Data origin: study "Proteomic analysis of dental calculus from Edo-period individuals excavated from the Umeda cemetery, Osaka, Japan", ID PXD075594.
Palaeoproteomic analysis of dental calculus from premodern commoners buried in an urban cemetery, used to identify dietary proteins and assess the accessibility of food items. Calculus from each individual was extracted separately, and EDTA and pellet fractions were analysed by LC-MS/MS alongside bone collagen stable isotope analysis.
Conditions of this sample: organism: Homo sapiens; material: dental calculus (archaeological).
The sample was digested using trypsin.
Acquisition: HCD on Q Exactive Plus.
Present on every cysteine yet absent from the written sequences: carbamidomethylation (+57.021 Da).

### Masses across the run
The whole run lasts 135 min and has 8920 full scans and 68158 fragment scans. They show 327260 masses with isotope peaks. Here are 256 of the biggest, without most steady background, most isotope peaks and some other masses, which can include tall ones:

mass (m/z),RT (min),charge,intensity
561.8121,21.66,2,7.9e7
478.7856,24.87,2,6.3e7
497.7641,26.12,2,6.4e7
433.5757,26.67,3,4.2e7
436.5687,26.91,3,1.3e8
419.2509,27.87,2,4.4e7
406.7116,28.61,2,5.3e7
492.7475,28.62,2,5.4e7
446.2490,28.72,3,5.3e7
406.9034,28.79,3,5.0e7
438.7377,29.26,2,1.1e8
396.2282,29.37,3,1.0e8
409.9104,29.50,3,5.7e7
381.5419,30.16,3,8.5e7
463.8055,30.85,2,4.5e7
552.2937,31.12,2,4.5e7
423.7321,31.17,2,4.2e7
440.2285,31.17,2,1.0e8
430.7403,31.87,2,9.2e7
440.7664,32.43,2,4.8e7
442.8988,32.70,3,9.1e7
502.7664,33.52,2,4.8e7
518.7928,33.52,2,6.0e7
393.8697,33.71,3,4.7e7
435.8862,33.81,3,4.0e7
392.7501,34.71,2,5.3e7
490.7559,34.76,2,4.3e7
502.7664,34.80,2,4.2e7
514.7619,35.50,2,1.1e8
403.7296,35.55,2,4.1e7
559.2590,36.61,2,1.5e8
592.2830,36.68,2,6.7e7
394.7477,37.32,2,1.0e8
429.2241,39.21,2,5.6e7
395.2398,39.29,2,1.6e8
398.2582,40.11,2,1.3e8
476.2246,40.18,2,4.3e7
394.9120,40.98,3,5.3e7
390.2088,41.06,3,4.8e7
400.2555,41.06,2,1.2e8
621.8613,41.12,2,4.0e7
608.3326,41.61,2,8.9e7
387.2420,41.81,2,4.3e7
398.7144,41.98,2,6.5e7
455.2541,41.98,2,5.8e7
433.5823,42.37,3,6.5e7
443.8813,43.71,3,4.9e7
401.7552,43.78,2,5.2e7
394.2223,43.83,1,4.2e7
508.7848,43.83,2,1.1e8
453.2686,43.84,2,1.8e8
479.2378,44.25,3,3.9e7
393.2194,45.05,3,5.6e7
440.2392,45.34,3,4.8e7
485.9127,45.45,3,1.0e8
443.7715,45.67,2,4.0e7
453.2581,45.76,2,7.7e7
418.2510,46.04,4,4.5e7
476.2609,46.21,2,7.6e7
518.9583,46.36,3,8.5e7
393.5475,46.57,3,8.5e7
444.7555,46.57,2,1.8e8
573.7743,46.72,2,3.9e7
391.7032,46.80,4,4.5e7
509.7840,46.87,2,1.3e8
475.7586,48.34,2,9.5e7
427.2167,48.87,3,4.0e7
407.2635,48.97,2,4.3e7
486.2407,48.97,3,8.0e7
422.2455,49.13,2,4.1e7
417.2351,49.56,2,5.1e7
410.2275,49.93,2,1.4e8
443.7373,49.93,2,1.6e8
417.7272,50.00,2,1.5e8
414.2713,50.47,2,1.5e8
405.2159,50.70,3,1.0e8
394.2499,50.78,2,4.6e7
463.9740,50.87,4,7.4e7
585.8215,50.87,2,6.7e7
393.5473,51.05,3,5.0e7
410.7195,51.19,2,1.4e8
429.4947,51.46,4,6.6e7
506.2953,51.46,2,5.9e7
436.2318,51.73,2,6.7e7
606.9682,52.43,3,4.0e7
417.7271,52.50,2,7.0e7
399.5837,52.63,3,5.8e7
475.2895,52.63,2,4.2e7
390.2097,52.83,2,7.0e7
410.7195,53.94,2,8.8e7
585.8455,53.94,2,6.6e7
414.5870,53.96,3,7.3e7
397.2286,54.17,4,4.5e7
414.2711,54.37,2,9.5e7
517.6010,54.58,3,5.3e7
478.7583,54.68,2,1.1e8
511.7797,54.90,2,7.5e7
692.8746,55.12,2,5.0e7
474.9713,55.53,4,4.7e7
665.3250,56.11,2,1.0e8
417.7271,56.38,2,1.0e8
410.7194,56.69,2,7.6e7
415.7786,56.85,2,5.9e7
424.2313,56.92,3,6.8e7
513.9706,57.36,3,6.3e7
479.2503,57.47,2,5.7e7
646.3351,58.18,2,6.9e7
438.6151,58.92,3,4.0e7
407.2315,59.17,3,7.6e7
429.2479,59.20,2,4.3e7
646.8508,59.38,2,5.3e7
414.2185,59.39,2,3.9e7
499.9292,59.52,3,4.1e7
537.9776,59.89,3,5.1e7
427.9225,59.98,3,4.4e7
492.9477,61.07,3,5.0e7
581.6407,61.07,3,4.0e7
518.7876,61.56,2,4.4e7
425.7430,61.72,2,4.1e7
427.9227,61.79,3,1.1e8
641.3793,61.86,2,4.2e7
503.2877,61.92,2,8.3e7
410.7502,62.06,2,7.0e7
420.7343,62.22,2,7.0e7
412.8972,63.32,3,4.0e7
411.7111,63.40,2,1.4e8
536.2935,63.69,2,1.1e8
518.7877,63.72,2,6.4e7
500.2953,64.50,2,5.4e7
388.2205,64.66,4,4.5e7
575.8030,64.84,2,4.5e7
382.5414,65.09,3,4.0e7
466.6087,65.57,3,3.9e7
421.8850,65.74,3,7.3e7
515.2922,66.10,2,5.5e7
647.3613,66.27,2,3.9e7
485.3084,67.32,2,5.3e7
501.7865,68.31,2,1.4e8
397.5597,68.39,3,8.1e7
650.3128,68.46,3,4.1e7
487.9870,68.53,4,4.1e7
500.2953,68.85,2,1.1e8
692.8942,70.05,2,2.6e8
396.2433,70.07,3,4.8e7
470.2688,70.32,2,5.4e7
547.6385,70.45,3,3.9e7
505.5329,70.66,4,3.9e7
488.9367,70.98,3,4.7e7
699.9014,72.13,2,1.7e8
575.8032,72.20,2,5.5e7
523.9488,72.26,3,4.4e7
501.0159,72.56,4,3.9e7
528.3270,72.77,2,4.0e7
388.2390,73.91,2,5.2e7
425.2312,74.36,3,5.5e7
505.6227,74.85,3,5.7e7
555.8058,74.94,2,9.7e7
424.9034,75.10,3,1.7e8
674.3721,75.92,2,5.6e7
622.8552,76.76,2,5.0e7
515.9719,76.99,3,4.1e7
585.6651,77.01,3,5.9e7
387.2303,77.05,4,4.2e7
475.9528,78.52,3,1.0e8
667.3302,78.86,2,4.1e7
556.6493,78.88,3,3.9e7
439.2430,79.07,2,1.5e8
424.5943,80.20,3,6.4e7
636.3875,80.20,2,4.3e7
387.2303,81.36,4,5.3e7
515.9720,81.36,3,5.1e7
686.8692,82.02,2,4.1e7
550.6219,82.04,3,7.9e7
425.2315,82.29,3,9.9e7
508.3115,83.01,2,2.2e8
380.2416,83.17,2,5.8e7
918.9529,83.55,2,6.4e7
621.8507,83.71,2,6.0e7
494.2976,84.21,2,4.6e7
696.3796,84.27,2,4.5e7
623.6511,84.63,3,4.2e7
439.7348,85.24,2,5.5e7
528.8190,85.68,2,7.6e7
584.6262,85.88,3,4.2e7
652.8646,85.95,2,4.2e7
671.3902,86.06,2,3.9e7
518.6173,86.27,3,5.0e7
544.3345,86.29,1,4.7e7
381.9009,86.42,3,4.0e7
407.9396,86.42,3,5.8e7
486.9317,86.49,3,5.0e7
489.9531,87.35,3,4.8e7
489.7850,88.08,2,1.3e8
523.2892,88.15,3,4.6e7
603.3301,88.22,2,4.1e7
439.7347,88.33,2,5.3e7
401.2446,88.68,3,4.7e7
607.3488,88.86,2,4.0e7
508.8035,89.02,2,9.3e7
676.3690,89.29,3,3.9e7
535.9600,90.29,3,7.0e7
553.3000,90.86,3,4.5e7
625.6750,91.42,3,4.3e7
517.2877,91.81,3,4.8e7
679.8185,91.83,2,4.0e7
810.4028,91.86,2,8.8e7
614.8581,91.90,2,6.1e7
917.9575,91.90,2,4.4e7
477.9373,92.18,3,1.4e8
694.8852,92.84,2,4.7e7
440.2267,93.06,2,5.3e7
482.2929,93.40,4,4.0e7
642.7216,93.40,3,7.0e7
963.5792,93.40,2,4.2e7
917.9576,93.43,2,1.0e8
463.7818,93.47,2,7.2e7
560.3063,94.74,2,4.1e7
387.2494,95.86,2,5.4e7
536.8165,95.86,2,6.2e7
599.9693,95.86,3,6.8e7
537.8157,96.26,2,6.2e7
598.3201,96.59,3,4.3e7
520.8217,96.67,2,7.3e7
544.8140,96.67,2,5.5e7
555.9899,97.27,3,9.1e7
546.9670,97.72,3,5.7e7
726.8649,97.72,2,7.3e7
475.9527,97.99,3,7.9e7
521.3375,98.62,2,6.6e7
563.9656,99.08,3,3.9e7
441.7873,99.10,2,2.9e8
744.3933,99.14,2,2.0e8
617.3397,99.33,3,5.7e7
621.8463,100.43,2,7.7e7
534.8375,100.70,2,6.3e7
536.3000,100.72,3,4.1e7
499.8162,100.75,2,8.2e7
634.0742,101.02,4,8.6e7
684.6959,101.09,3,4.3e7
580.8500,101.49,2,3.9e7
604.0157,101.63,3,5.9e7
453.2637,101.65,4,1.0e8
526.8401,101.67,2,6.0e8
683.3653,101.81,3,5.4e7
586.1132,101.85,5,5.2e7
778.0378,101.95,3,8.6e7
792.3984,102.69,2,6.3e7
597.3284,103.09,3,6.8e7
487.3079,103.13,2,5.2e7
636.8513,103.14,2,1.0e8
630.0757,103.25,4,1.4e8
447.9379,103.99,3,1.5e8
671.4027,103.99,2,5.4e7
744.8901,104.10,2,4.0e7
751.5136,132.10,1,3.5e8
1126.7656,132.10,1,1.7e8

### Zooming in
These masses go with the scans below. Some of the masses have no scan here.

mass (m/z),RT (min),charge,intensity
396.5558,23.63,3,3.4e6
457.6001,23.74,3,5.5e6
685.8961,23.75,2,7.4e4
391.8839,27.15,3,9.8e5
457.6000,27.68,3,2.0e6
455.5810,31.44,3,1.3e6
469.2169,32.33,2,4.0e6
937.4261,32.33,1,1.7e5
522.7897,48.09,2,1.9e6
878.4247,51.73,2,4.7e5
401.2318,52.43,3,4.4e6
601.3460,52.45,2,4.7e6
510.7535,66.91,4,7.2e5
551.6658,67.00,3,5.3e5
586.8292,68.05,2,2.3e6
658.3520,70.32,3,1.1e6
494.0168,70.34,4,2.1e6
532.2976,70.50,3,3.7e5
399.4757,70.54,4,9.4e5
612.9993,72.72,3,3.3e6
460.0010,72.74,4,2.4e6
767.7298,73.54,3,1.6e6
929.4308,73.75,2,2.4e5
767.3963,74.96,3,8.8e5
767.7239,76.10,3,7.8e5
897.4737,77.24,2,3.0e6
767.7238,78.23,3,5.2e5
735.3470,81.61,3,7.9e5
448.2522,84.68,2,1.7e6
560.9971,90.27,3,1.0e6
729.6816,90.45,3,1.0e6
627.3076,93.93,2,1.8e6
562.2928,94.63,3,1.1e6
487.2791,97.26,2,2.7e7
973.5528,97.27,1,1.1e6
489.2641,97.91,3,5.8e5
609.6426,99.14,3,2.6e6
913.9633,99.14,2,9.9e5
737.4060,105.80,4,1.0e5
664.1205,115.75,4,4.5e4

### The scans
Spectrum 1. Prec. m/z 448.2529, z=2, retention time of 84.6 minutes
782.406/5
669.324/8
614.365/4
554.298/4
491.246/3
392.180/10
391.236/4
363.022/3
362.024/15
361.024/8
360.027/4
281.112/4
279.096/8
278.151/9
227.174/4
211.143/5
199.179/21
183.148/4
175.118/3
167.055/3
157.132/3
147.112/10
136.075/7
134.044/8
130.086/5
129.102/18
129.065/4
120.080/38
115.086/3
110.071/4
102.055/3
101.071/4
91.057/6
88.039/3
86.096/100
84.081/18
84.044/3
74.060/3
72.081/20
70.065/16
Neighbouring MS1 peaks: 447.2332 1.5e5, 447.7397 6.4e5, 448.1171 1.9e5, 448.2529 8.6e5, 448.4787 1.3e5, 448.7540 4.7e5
Proposed sequence: LLDYLMK 0.99
Ion assignments:
84.081  imm. K-NH3
86.096  imm. L/I
88.039  imm. D
129.102  y1-H2O
130.086  y1-NH3
136.075  imm. Y
147.112  y1
199.179  a2
227.174  b2
278.151  y2
279.096  int DY
391.236  y3
392.180  int LDY
554.298  y4
669.324  y5
782.406  y6

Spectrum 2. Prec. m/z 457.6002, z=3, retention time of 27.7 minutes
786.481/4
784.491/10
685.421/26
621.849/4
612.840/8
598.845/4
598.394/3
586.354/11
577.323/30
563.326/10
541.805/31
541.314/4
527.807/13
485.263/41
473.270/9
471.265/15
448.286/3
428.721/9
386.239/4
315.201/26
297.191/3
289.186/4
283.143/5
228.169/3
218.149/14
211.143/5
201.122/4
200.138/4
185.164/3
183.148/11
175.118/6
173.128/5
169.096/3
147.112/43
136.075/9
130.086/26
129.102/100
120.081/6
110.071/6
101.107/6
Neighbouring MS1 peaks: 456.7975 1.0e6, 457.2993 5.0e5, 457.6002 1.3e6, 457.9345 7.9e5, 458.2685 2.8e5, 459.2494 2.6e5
Proposed sequence: REGRAASAGLIAAK 0.90
Ion assignments:
101.107  imm. K
129.102  y1-H2O
130.086  y1-NH3
147.112  y1
200.138  y2-H2O
201.122  y2-NH3
218.149  y2
289.186  y3
428.721  b9^2
485.263  b10^2
541.805  b11^2
577.323  b12^2
612.840  b13^2

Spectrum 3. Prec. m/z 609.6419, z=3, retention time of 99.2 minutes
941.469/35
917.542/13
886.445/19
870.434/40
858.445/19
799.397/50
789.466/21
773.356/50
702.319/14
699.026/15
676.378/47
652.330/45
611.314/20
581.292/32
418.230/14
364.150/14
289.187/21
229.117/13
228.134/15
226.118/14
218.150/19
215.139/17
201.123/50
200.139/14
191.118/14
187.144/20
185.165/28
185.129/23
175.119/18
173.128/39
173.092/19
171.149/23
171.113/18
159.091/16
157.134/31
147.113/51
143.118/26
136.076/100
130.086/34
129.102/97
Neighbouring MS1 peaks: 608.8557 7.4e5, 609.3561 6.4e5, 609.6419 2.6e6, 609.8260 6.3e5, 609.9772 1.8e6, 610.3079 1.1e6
Proposed sequence: N(+0.98)KVAGACALAAFAYEAAK 0.85
Ion assignments:
129.102  y1-H2O
130.086  y1-NH3
136.076  imm. Y
143.118  int VA-CO
147.113  y1
157.134  int AL-CO
171.113  int VA
185.129  int AL
200.139  y2-H2O
201.123  y2-NH3
218.150  y2
226.118  b2-H2O
228.134  int VAG
289.187  y3
364.150  int AYE
418.230  y4
581.292  y5
652.330  y6
702.319  b7
773.356  b8
799.397  y7
858.445  a9
870.434  y8
886.445  b9
941.469  y9

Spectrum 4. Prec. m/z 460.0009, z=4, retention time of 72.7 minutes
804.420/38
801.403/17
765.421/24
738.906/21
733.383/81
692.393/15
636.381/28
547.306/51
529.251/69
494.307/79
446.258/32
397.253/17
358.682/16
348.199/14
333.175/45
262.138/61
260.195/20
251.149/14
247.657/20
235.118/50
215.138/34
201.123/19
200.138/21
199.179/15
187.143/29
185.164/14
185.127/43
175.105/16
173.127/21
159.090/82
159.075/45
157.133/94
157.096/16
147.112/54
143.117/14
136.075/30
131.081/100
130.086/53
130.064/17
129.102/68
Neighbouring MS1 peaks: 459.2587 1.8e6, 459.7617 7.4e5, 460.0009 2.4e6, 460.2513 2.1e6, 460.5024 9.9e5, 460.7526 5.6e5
Proposed sequence: SATTVDREVLEAAPHLK 0.99
Ion assignments:
129.102  y1-H2O
130.086  y1-NH3
131.081  a2
147.112  y1
159.075  b2
247.657  y4^2
260.195  y2
348.199  int PHL
397.253  y3
494.307  y4
636.381  y6
738.906  y13^2
765.421  y7

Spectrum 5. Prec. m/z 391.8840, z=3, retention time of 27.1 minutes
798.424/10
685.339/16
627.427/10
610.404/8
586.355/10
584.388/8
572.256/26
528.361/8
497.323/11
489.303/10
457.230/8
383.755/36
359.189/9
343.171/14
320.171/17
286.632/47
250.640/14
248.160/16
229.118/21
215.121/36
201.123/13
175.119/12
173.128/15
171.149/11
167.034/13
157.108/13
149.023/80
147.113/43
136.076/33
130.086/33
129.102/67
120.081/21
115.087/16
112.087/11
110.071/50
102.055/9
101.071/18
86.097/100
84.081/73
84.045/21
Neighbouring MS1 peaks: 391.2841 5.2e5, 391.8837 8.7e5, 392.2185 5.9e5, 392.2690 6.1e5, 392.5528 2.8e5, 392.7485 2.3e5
Proposed sequence: RYHDLLQTK 0.99
Ion assignments:
84.045  imm. Q-NH3
84.081  imm. K-NH3
86.097  imm. L/I
101.071  imm. Q
110.071  imm. H
112.087  imm. R-NH3
129.102  y1-H2O
130.086  y1-NH3
136.076  imm. Y
147.113  y1
229.118  b3^2
248.160  y2
286.632  b4^2
320.171  b2
343.171  b5^2
359.189  y3-NH3
457.230  b3
489.303  y4
572.256  b4
685.339  b5
798.424  b6

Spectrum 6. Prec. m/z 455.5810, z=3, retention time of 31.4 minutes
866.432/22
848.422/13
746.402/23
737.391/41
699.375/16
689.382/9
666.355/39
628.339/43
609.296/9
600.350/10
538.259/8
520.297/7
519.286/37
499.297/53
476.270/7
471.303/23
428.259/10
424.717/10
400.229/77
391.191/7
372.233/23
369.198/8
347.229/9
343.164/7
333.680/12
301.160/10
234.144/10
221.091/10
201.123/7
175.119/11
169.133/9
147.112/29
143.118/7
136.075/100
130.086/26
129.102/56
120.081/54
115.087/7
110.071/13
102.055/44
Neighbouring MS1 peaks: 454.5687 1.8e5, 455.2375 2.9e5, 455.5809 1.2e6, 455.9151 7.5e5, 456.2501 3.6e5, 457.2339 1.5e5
Proposed sequence: RSGVVEAFSREK 0.99
Ion assignments:
102.055  imm. E
120.081  imm. F
129.102  y1-H2O
130.086  y1-NH3
147.112  y1
301.160  b3
333.680  y5^2
369.198  y6^2
372.233  a4
400.229  b4
424.717  y7-H2O^2
471.303  a5
499.297  b5
519.286  y4
628.339  b6
666.355  y5
699.375  b7
737.391  y6
848.422  y7-H2O
866.432  y7

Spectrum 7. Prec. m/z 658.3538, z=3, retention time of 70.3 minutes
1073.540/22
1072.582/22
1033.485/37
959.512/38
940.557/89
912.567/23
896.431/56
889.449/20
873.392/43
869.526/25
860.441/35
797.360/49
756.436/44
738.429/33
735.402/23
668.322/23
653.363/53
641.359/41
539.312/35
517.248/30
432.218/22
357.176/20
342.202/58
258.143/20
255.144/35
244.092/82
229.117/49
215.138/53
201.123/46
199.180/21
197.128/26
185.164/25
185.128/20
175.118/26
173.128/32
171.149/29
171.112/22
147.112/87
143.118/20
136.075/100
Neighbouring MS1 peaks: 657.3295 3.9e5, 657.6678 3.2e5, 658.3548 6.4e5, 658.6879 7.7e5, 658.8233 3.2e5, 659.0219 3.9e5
Proposed sequence: QRGITISIAHVEYQTEK 0.90
Ion assignments:
136.075  imm. Y
143.118  int GI-CO
147.112  y1
171.112  int GI
173.128  int IS-CO
185.128  int IA
197.128  int IT-H2O
201.123  int IS
215.138  int IT
229.117  int VE
258.143  y2-H2O
517.248  y8^2
539.312  b10^2
653.363  b12^2
668.322  y5
738.429  b7-H2O
756.436  b7
797.360  y6
869.526  b8
896.431  y7
940.557  b9
1033.485  y8

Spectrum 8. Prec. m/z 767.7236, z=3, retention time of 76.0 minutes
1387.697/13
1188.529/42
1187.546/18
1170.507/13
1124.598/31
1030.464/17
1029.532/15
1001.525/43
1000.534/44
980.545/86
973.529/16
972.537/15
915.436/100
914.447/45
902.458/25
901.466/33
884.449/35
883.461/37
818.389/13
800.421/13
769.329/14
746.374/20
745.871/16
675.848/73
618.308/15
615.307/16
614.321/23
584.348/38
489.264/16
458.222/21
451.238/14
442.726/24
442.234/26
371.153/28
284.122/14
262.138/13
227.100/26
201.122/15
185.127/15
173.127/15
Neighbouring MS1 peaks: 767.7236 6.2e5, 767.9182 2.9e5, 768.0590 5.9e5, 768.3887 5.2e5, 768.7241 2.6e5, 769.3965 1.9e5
Proposed sequence: TLRQDSVTVLGTDPAQ(+0.98)ENLDK 0.90
Ion assignments:
173.127  int VT-CO
201.122  int VT
262.138  y2
284.122  int DPA
371.153  int GTDP
442.234  b8-H2O^2
442.726  b8-NH3^2
451.238  b8^2
458.222  y8^2
489.264  y4
614.321  b5
618.308  y5
800.421  b7
818.389  y7
883.461  b8-H2O
884.449  b8-NH3
901.466  b8
915.436  y8
972.537  a9
1000.534  b9
1030.464  y9
1188.529  y11

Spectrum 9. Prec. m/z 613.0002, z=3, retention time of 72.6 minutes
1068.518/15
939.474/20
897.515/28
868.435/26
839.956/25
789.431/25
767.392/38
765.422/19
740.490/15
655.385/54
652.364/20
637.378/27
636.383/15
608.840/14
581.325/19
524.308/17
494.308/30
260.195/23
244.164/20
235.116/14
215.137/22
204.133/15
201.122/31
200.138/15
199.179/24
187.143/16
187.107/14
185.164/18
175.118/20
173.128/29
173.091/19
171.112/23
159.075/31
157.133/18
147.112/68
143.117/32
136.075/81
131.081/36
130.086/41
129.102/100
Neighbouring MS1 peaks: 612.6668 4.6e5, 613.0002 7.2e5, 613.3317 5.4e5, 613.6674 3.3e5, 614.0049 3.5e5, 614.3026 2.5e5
Same neutral mass as scan 4, in a different charge state and at about the same time. Recurring here: that scan's b2, y1, y2, y4, y6 and y7.
Proposed sequence: SATTVDREVLEAAPHLK 0.90
Ion assignments:
129.102  y1-H2O
130.086  y1-NH3
131.081  a2
147.112  y1
159.075  b2
260.195  y2
494.308  y4
636.383  y6
765.422  y7
789.431  y14^2
839.956  y15^2
Likely interfering peptide: ALRVQSIEATDQYTLK/3 at m/z 612.67, with y4 524.308, y5 652.364, b6 655.385, y6 767.392, y7 868.435, b8 897.515, y8 939.474, y9 1068.518

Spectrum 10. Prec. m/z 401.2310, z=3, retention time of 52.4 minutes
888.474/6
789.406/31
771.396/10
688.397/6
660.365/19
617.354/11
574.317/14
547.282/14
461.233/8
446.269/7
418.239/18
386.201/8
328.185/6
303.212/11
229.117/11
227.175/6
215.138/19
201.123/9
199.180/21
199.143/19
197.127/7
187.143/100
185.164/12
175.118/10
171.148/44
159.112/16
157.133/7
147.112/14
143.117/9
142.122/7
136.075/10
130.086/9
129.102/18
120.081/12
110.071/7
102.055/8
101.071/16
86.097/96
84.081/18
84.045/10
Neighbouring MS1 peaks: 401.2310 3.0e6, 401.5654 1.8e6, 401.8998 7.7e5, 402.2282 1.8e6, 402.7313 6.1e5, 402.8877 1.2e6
Proposed sequence: TIVVELEDRK 0.99
Ion assignments:
84.045  imm. E-H2O
84.081  imm. K-NH3
86.097  imm. L/I
102.055  imm. E
129.102  y1-H2O
130.086  y1-NH3
147.112  y1
171.148  int VV-CO
187.143  a2
197.127  b2-H2O
199.143  int VV
201.123  int VE-CO
215.138  b2
229.117  int VE
303.212  y2
328.185  int VVE
386.201  y6-H2O^2
418.239  y3
547.282  y4
660.365  y5
771.396  y6-H2O
789.406  y6
888.474  y7

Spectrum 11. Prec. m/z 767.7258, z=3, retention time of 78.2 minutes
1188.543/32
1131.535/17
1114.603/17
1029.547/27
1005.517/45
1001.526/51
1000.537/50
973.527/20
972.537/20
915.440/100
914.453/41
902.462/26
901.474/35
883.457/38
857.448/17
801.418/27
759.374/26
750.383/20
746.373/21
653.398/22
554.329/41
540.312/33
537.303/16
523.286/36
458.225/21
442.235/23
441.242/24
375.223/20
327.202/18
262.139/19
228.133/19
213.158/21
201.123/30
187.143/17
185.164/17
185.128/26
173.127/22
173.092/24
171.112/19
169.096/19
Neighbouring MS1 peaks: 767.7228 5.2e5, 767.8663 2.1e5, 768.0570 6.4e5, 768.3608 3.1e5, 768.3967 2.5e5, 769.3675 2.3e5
Same precursor as scan 8, but 2 min later. A modification may sit on another residue here, which would move the fragments between the two sites. Shared peaks include that scan's b8, b9, y2, y8, y8^2 and y11.
Proposed sequence: TLRQDSVTVLGTDPAQEN(+0.98)LDK 0.55; alternatively TLRQDSVTVLGTDPAQ(+0.98)ENLDK 0.25
Too few site-determining ions to place the modification firmly.
Ion assignments (first sequence):
187.143  a2
262.139  y2
375.223  y3
442.235  b8-H2O^2
458.225  y8^2
883.457  b8-H2O
901.474  b8
915.440  y8
1000.537  b9
1188.543  y11

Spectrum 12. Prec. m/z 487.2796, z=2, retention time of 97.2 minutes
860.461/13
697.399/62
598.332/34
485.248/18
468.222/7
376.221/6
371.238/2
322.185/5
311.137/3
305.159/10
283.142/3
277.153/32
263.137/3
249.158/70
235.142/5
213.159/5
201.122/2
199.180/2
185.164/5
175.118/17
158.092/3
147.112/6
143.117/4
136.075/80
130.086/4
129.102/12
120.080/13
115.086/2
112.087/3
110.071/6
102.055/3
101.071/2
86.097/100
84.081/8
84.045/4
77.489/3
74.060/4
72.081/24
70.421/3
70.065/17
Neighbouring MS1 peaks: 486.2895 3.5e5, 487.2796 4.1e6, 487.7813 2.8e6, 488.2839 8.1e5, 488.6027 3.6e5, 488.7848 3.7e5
Proposed sequence: LYVLYFR 0.99
Ion assignments:
72.081  imm. V
86.097  imm. L/I
112.087  imm. R-NH3
120.080  imm. F
136.075  imm. Y
158.092  y1-NH3
175.118  y1
185.164  int VL-CO
213.159  int VL
235.142  int YV-CO
249.158  a2
263.137  int YV
277.153  b2
283.142  int YF-CO
305.159  y2-NH3
311.137  int YF
322.185  y2
376.221  b3
468.222  y3-NH3
485.248  y3
598.332  y4
697.399  y5
860.461  y6

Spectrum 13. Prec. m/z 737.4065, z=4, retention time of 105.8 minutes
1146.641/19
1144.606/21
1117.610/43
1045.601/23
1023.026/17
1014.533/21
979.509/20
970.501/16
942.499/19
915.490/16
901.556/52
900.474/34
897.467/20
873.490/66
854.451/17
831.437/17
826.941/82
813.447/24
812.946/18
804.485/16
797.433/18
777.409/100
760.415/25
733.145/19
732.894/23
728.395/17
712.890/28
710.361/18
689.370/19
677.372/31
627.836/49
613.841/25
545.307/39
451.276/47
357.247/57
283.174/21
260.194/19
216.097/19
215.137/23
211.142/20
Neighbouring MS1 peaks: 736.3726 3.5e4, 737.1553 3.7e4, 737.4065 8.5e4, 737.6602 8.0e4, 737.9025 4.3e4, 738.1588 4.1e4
Proposed sequence: IQRFLSQPFHVAEVFTGSPGKYVPLK selected as M+1 0.99
Ion assignments:
211.142  int PL
216.097  int SQ
260.194  y2
283.174  int PGK
357.247  y3
451.276  y8^2
545.307  b4
627.836  b10^2
677.372  b11^2
712.890  b12^2
728.395  b6-NH3
732.894  precursor-NH3^4
733.145  precursor-NH3^4+i
777.409  b13^2
804.485  y7
826.941  b14^2
873.490  b7
900.474  b15^2
901.556  y8
942.499  b16-NH3^2
970.501  b17-H2O^2
979.509  b17^2
1023.026  b18^2
1045.601  y10
1117.610  b9
1144.606  y21^2
1146.641  y11

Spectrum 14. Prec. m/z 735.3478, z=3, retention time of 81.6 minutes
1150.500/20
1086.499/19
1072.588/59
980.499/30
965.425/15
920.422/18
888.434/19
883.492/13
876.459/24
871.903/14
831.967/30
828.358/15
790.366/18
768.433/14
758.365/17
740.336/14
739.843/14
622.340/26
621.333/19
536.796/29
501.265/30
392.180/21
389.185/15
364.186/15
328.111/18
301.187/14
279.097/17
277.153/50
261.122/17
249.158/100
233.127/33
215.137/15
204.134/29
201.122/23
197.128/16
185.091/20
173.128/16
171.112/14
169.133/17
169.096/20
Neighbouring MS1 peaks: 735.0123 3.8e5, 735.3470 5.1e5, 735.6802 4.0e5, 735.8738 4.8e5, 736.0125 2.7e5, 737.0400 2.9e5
Proposed sequence: YLSPYTGSAIGQHWM(+15.99)YQGK selected as M+1 0.99
Ion assignments:
204.134  y2
249.158  a2
277.153  b2
364.186  b3
739.843  y13^2
758.365  y14-CH4SO^2
790.366  y14^2
828.358  y6
871.903  y15^2
920.422  y16^2
965.425  y7
1086.499  y9-CH4SO
1150.500  y9

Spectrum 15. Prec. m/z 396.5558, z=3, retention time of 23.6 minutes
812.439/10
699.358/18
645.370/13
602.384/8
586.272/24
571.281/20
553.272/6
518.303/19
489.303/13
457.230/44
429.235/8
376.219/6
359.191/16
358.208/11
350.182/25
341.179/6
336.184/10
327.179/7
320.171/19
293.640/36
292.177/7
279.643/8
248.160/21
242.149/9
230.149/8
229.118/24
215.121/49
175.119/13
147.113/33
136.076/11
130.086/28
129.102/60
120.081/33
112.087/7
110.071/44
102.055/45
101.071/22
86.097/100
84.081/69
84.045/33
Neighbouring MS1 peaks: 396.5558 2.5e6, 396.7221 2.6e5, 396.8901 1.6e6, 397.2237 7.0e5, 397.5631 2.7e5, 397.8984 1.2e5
Proposed sequence: unidentified

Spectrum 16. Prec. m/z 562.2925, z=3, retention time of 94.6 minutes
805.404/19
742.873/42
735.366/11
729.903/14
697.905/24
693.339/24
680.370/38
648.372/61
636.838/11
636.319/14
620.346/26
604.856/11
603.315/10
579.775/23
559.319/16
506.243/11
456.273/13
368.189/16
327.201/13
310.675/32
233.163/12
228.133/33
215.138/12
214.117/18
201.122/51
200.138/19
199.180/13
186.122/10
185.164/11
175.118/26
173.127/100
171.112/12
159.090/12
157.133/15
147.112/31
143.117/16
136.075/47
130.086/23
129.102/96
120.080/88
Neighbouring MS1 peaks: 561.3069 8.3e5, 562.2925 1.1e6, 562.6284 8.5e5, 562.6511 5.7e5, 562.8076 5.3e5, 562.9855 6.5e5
Proposed sequence: TVVNLFFEDSTRTR 0.99
Ion assignments:
120.080  imm. F
173.127  a2
175.118  y1
186.122  int VN-CO
200.138  int NL-CO
201.122  b2
214.117  int VN
228.133  int NL
310.675  y5^2
327.201  int VNL
368.189  y6^2
506.243  y8^2
579.775  y9^2
603.315  y5-NH3
620.346  y5
636.319  y10^2
693.339  y11^2
735.366  y6
742.873  y12^2

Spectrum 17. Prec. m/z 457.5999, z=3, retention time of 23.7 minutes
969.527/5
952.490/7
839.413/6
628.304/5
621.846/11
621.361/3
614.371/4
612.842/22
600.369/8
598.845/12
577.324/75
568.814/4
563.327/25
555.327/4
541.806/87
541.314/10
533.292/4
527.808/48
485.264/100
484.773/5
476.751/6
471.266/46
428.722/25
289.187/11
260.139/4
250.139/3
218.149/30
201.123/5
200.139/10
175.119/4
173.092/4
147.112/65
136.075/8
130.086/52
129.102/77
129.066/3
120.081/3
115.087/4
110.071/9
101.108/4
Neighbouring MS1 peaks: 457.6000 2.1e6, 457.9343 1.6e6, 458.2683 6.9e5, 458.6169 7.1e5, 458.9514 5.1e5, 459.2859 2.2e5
The same precursor as scan 2, but 4 min earlier. Shared peaks include scan 2's b9^2, b10^2, b11^2, b12^2, b13^2, y1, y2 and y3.
Proposed sequence: REGRAASAGLIAAK 0.90
Ion assignments:
101.108  imm. K
129.066  int AG
129.102  y1-H2O
130.086  y1-NH3
147.112  y1
200.139  y2-H2O
201.123  y2-NH3
218.149  y2
250.139  b4^2
289.187  y3
428.722  b9^2
476.751  b10-NH3^2
485.264  b10^2
533.292  b11-NH3^2
541.806  b11^2
568.814  b12-NH3^2
577.324  b12^2
598.845  y13-H2O^2
612.842  b13^2
839.413  b9-NH3
952.490  b10-NH3
969.527  b10

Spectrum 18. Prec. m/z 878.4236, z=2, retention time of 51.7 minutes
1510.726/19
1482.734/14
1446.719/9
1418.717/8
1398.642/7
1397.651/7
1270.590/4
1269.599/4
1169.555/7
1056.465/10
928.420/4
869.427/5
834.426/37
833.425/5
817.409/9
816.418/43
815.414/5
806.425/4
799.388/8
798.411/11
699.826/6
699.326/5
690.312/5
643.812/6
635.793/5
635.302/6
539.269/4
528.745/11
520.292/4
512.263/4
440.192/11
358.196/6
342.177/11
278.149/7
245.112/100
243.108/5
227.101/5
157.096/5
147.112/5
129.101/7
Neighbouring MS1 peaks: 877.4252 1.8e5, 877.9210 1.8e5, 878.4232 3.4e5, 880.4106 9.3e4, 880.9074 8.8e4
Proposed sequence: VGANPPTRAEM(+15.99)EQLPE selected as M+1 0.65; alternatively VGANP(+15.99)PTRAEMEQLPE selected as M+1 0.05
Too few site-determining ions to place the modification firmly.
Ion assignments (first sequence):
129.101  a2
157.096  b2
227.101  y2-H2O
243.108  int GAN
245.112  y2
342.177  b4
358.196  y3
635.302  b12^2
690.312  b13-H2O^2
699.326  b13^2
699.826  b13^2+i
1269.599  b12
1397.651  b13
1398.642  b13+i
1482.734  a14
1510.726  b14

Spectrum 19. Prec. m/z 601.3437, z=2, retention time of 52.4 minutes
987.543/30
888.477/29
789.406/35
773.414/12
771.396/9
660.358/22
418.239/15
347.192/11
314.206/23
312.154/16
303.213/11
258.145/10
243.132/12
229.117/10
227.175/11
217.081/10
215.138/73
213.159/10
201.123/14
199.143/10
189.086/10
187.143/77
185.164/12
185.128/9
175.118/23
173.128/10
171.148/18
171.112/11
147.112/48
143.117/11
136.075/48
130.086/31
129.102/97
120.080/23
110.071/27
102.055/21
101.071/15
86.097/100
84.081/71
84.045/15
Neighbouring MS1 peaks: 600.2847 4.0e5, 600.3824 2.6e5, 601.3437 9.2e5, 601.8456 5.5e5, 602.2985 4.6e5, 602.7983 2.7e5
The same neutral mass as scan 10, in a different charge state and at about the same time. Recurring here: that scan's b2, y1, y2, y3, y5, y6 and y7.
Proposed sequence: TIVVELEDRK 0.99
Ion assignments:
84.045  imm. E-H2O
84.081  imm. K-NH3
86.097  imm. L/I
102.055  imm. E
129.102  y1-H2O
130.086  y1-NH3
147.112  y1
171.148  int VV-CO
185.164  int IV-CO
187.143  a2
199.143  int VV
201.123  int VE-CO
213.159  int IV
215.138  b2
229.117  int VE
243.132  int EL
303.213  y2
314.206  b3
418.239  y3
660.358  y5
771.396  y6-H2O
789.406  y6
888.477  y7
987.543  y8

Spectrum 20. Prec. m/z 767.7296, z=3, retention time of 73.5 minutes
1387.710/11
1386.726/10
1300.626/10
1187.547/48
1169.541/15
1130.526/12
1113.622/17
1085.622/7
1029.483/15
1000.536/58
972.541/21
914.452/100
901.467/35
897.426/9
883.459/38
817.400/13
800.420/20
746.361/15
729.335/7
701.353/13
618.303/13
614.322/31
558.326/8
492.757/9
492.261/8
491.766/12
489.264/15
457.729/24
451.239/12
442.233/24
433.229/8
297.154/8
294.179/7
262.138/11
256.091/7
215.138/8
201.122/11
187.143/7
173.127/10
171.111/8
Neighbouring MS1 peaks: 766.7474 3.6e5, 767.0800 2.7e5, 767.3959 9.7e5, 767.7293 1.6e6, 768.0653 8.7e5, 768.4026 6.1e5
Proposed sequence: TLRQDSVTVLGTDPAQENLDK selected as M+1 0.99
Ion assignments:
171.111  int LG
173.127  int VT-CO
187.143  a2
201.122  int VT
215.138  b2
262.138  y2
297.154  int PAQ
442.233  b8-H2O^2
451.239  b8^2
457.729  y8^2
489.264  y4
491.766  b9-H2O^2
492.261  b9-NH3^2
614.322  b5
618.303  y5
701.353  b6
729.335  y6-NH3
746.361  y6
800.420  b7
817.400  y7
883.459  b8-H2O
897.426  y8-NH3
901.467  b8
914.452  y8
972.541  a9
1000.536  b9
1029.483  y9
1085.622  a10
1113.622  b10
1130.526  y10
1169.541  y11-H2O
1187.547  y11
1300.626  y12
1386.726  b13

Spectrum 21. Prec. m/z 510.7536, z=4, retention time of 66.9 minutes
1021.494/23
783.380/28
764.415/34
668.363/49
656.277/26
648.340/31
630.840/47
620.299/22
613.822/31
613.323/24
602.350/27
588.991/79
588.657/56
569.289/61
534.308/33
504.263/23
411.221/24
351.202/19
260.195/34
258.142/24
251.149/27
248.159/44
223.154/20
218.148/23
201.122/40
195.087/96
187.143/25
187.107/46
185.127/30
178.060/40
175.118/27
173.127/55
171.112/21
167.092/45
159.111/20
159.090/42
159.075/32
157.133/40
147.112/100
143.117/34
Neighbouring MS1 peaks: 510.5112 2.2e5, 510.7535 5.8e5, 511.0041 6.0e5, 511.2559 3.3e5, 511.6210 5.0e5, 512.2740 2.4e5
Proposed sequence: GHGAFGELHITHDVSAYTK 0.99
Ion assignments:
147.112  y1
167.092  a2
195.087  b2
248.159  y2
258.142  int VSA
411.221  y3
569.289  y5
620.299  b12-H2O^2
656.277  b7
668.363  y6
783.380  y7
1021.494  y9

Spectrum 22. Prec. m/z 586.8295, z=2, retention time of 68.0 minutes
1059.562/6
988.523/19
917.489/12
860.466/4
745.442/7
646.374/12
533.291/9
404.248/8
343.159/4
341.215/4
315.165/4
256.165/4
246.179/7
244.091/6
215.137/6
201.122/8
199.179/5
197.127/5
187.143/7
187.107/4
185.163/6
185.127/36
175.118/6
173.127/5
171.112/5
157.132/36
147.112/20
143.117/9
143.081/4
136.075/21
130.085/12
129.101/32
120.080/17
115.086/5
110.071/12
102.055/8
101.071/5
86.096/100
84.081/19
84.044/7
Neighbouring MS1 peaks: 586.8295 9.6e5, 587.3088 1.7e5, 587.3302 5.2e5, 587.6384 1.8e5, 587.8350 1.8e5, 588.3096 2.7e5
Proposed sequence: LAAGDVIEGTVK 0.99
Ion assignments:
84.044  imm. E-H2O
84.081  imm. K-NH3
86.096  imm. L/I
102.055  imm. E
115.086  int AA-CO
129.101  y1-H2O
130.085  y1-NH3
143.081  int AA
147.112  y1
157.132  a2
173.127  int TV-CO
185.127  b2
201.122  int TV
244.091  int AGD
246.179  y2
256.165  b3
343.159  int AGDV
404.248  y4
533.291  y5
646.374  y6
745.442  y7
860.466  y8
917.489  y9
988.523  y10
1059.562  y11

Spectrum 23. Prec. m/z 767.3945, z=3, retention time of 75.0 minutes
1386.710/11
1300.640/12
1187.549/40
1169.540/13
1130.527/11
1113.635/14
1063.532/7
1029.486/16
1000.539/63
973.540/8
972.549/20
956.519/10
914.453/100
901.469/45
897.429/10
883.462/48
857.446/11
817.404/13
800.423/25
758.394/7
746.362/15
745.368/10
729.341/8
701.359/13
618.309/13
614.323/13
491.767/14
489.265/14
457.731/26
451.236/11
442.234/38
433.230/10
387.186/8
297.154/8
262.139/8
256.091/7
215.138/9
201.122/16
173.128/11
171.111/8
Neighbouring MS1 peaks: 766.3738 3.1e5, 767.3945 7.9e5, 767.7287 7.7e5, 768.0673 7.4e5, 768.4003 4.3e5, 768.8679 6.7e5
Relative to scan 8, this peptide measures about 0.99 Da lighter. The peaks in common include scan 8's b5, b7, b8, b8^2, b9, y2, y4 and y5. Shifted by that mass, divided by the ion's charge: that scan's y7 to 817.404, y8 to 914.453, y8^2 to 457.731, y9 to 1029.486, y11 to 1187.549.
Proposed sequence: TLRQDSVTVLGTDPAQENLDK 0.99
Ion assignments:
171.111  int LG
173.128  int VT-CO
201.122  int VT
215.138  b2
262.139  y2
297.154  int PAQ
387.186  int LGTD
442.234  b8-H2O^2
451.236  b8^2
457.731  y8^2
489.265  y4
491.767  b9-H2O^2
614.323  b5
618.309  y5
701.359  b6
729.341  y6-NH3
746.362  y6
800.423  b7
817.404  y7
883.462  b8-H2O
897.429  y8-NH3
901.469  b8
914.453  y8
972.549  a9
1000.539  b9
1029.486  y9
1113.635  b10
1130.527  y10
1169.540  y11-H2O
1187.549  y11
1300.640  y12
1386.710  b13

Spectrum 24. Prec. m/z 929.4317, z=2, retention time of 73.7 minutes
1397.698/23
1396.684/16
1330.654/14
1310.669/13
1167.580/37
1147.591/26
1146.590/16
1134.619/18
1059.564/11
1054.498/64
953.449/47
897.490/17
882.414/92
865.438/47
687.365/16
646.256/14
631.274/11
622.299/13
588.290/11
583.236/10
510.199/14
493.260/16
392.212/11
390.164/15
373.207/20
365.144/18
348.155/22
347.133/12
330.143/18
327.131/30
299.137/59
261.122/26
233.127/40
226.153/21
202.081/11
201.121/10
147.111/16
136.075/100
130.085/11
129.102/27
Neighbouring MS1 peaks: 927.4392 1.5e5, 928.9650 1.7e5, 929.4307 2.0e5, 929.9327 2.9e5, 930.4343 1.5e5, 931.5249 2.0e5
Proposed sequence: YYNSYITAPYETSASK 0.99
Ion assignments:
129.102  y1-H2O
130.085  y1-NH3
136.075  imm. Y
147.111  y1
202.081  int NS
233.127  int PY-CO
261.122  int PY
299.137  a2
327.131  b2
347.133  int YNS-H2O
365.144  int YNS
390.164  int PYE
392.212  y4
493.260  y5
510.199  b4-H2O
622.299  y6
882.414  y8
953.449  y9
1054.498  y10
1167.580  y11
1330.654  y12

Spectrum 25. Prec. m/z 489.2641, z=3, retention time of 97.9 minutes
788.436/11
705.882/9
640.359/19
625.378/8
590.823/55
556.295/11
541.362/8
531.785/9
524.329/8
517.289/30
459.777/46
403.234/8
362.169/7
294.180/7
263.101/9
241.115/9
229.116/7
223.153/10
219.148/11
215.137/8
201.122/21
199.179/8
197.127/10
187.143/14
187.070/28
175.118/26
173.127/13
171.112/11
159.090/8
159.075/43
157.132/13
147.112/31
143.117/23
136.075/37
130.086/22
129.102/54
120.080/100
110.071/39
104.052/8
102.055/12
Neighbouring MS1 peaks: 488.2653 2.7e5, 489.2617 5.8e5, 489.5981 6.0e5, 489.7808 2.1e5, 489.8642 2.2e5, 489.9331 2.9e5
Proposed sequence: DAVFDIYTPRIR 0.99
Ion assignments:
120.080  imm. F
136.075  imm. Y
143.117  int AV-CO
159.075  a2
171.112  int AV
175.118  y1
187.070  b2
201.122  int DI-CO
229.116  int DI
263.101  int FD
362.169  int VFD
403.234  y6^2
459.777  y7^2
517.289  y8^2
524.329  y4-NH3
590.823  y9^2
625.378  y5-NH3
640.359  y10^2
788.436  y6-NH3

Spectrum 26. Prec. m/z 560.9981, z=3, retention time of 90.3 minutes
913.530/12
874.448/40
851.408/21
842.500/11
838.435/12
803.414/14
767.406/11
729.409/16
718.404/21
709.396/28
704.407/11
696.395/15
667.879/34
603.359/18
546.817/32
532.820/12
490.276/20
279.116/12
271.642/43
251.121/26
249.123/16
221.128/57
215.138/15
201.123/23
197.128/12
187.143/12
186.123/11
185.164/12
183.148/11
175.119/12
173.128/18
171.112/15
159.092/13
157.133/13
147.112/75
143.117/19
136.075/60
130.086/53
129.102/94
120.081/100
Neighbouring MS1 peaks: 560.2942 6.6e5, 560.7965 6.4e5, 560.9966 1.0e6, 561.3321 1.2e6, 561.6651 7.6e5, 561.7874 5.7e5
Proposed sequence: RRNDLLPNLIETVK 0.99
Ion assignments:
129.102  y1-H2O
130.086  y1-NH3
147.112  y1
271.642  b4^2
490.276  b8^2
546.817  b9^2
603.359  b10^2
667.879  b11^2
709.396  b12-H2O^2
718.404  b12^2
913.530  y8

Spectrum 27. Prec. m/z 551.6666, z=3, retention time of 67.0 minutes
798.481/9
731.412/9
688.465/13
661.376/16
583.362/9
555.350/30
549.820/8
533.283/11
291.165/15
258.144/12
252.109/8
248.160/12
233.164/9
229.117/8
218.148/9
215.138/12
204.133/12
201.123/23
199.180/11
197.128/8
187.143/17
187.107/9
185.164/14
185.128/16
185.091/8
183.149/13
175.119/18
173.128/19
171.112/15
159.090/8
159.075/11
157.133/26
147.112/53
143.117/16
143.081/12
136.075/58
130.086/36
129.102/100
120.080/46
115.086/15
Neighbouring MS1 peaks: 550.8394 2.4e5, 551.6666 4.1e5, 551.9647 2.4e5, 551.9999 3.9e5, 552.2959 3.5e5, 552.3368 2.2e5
Proposed sequence: RVNYKPLQVPPLTK 0.85
Ion assignments:
120.080  b2-NH3^2
129.102  y1-H2O
130.086  y1-NH3
136.075  imm. Y
147.112  y1
248.160  y2
533.283  b4
549.820  b9^2
555.350  y5
661.376  b5

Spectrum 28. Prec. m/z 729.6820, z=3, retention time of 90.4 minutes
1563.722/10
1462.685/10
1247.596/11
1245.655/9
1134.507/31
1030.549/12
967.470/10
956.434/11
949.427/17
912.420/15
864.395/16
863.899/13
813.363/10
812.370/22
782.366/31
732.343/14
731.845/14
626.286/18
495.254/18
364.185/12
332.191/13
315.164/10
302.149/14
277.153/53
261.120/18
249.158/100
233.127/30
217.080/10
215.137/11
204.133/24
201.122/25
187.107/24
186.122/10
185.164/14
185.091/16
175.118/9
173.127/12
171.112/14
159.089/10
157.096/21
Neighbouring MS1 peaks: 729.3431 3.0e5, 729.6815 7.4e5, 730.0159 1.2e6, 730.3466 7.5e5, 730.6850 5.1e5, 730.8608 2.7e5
Proposed sequence: YLSPYTGSAIGQHWMYQGK 0.99
Ion assignments:
157.096  int SP-CO
159.089  imm. W
171.112  int IG
173.127  int LS-CO
185.091  int SP
186.122  y2-H2O
187.107  y2-NH3
201.122  int LS
204.133  y2
233.127  int PY-CO
249.158  a2
261.120  int PY
277.153  b2
315.164  y3-NH3
332.191  y3
364.185  b3
495.254  y4
626.286  y5
731.845  y13^2
732.343  y13^2+i
782.366  b7
812.370  y6
863.899  y15^2
864.395  y15^2+i
912.420  y16^2
949.427  y7
1134.507  y9
1247.596  y10
1462.685  y13
1563.722  y14

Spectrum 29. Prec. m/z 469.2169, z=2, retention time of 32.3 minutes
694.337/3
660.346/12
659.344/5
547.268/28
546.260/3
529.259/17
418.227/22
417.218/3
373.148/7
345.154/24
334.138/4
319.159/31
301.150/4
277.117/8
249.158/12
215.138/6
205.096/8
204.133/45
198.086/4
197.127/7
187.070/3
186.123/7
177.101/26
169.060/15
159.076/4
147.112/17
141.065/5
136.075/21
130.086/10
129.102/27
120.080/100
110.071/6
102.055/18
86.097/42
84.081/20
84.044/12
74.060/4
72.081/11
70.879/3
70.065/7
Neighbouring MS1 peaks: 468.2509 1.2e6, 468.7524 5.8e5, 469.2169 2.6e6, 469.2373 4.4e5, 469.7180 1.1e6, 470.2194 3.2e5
Proposed sequence: EGGFEVN(+0.98)GK 0.99
Ion assignments:
72.081  imm. V
84.044  imm. E-H2O
84.081  imm. K-NH3
102.055  a1
120.080  imm. F
129.102  y1-H2O
130.086  y1-NH3
147.112  y1
159.076  a2
169.060  b2-H2O
177.101  int GF-CO
186.123  y2-H2O
187.070  b2
204.133  y2
205.096  int GF
277.117  int FE
301.150  y3-H2O
319.159  y3
334.138  int GFE
373.148  b4-H2O
418.227  y4
529.259  y5-H2O
547.268  y5
694.337  y6

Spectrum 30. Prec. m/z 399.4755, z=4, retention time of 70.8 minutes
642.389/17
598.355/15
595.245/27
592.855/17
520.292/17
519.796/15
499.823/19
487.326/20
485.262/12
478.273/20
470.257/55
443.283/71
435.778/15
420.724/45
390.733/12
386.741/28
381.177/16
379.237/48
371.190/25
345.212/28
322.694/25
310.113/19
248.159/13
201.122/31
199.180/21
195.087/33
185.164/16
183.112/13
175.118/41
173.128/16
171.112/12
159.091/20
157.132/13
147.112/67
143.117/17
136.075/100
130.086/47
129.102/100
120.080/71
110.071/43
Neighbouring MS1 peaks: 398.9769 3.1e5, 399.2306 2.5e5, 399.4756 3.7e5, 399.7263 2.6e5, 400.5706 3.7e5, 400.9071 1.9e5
Proposed sequence: LGVTWVVVGHSERR 0.90
Ion assignments:
110.071  imm. H
143.117  a2
159.091  imm. W
171.112  b2
175.118  y1
371.190  y6^2
420.724  y7^2
470.257  y8^2
519.796  y9^2

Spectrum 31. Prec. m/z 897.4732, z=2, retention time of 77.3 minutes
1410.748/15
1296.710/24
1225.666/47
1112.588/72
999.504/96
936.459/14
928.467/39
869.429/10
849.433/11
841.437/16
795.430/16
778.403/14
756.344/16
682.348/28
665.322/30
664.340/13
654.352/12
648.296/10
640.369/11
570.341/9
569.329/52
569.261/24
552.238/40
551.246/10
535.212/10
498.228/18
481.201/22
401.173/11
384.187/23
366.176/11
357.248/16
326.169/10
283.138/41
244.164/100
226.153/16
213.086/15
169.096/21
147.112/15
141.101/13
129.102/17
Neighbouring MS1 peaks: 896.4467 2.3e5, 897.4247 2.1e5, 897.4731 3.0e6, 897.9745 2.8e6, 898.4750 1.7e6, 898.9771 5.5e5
Proposed sequence: PANTNALIASSNAPDIPK 0.99
Ion assignments:
129.102  y1-H2O
141.101  a2
147.112  y1
169.096  b2
213.086  int PD
226.153  y2-H2O
244.164  y2
283.138  b3
326.169  int PDI
357.248  y3
366.176  b4-H2O
384.187  b4
401.173  int ANTN
481.201  b5-NH3
498.228  b5
552.238  b6-NH3
569.261  b6
569.329  y5
640.369  y6
654.352  a7
664.340  b7-H2O
665.322  b7-NH3
682.348  b7
778.403  b8-NH3
795.430  b8
841.437  y8
849.433  b9-NH3
928.467  y9
999.504  y10
1112.588  y11
1225.666  y12
1296.710  y13
1410.748  y14

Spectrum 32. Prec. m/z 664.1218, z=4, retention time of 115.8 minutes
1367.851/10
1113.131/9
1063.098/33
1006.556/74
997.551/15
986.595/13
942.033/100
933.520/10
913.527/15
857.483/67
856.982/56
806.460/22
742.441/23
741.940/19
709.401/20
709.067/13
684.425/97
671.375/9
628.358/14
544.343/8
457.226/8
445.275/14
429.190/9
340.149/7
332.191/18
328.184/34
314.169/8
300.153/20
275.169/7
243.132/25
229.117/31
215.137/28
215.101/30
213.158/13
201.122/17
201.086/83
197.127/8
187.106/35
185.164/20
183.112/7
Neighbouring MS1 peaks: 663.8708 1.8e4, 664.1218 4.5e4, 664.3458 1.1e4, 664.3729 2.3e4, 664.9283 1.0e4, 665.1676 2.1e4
Proposed sequence: AEIDVLEGLTEDPKRPFVVVLGGAK selected as M+1 0.99
Ion assignments:
185.164  int VL-CO
187.106  int DV-CO
197.127  int LT-H2O
201.086  b2
201.122  y2-NH3
213.158  int VL
215.101  int DV
215.137  int LT
229.117  int ID
243.132  int EI
275.169  y3
300.153  int LEG
314.169  b3
328.184  int IDV
332.191  y4
445.275  y5
457.226  int EIDV
544.343  y6
628.358  y18^3
671.375  y19^3
684.425  y13^2
709.067  y20^3
709.401  y20^3+i
741.940  y14^2
742.441  y14^2+i
806.460  y15^2
856.982  y16^2
857.483  y16^2+i
913.527  y17^2
933.520  y18-NH3^2
942.033  y18^2
986.595  y10
997.551  y19-H2O^2
1006.556  y19^2
1063.098  y20^2
1367.851  y13

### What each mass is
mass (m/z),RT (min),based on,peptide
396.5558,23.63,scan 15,unknown
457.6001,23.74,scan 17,REGRAASAGLIAAK
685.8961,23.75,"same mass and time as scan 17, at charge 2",REGRAASAGLIAAK
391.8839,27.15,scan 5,RYHDLLQTK
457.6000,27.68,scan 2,REGRAASAGLIAAK
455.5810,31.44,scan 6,RSGVVEAFSREK
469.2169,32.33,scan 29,EGGFEVN(+0.98)GK
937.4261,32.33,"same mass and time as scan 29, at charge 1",EGGFEVN(+0.98)GK
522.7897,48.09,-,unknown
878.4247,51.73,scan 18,VGANPPTRAEM(+15.99)EQLPE selected as M+1 (uncertain)
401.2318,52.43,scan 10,TIVVELEDRK
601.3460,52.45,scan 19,TIVVELEDRK
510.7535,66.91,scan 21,GHGAFGELHITHDVSAYTK
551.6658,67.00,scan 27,RVNYKPLQVPPLTK
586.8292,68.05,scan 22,LAAGDVIEGTVK
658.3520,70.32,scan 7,QRGITISIAHVEYQTEK
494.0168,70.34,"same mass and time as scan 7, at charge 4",QRGITISIAHVEYQTEK
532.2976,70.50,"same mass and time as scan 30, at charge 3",LGVTWVVVGHSERR
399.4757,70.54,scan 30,LGVTWVVVGHSERR
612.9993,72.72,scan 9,SATTVDREVLEAAPHLK
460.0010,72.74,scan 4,SATTVDREVLEAAPHLK
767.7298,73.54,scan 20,TLRQDSVTVLGTDPAQENLDK selected as M+1
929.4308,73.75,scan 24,YYNSYITAPYETSASK
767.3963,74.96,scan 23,TLRQDSVTVLGTDPAQENLDK
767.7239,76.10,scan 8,TLRQDSVTVLGTDPAQ(+0.98)ENLDK
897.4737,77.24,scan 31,PANTNALIASSNAPDIPK
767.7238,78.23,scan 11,TLRQDSVTVLGTDPAQEN(+0.98)LDK (uncertain)
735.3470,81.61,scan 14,YLSPYTGSAIGQHWM(+15.99)YQGK selected as M+1
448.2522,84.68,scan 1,LLDYLMK
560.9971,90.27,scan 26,RRNDLLPNLIETVK
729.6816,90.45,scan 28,YLSPYTGSAIGQHWMYQGK
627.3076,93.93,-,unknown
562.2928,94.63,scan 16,TVVNLFFEDSTRTR
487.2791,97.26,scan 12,LYVLYFR
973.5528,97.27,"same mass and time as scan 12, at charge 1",LYVLYFR
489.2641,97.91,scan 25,DAVFDIYTPRIR
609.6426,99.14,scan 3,N(+0.98)KVAGACALAAFAYEAAK
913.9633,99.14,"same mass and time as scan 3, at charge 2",N(+0.98)KVAGACALAAFAYEAAK
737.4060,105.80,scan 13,IQRFLSQPFHVAEVFTGSPGKYVPLK selected as M+1
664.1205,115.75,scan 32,AEIDVLEGLTEDPKRPFVVVLGGAK selected as M+1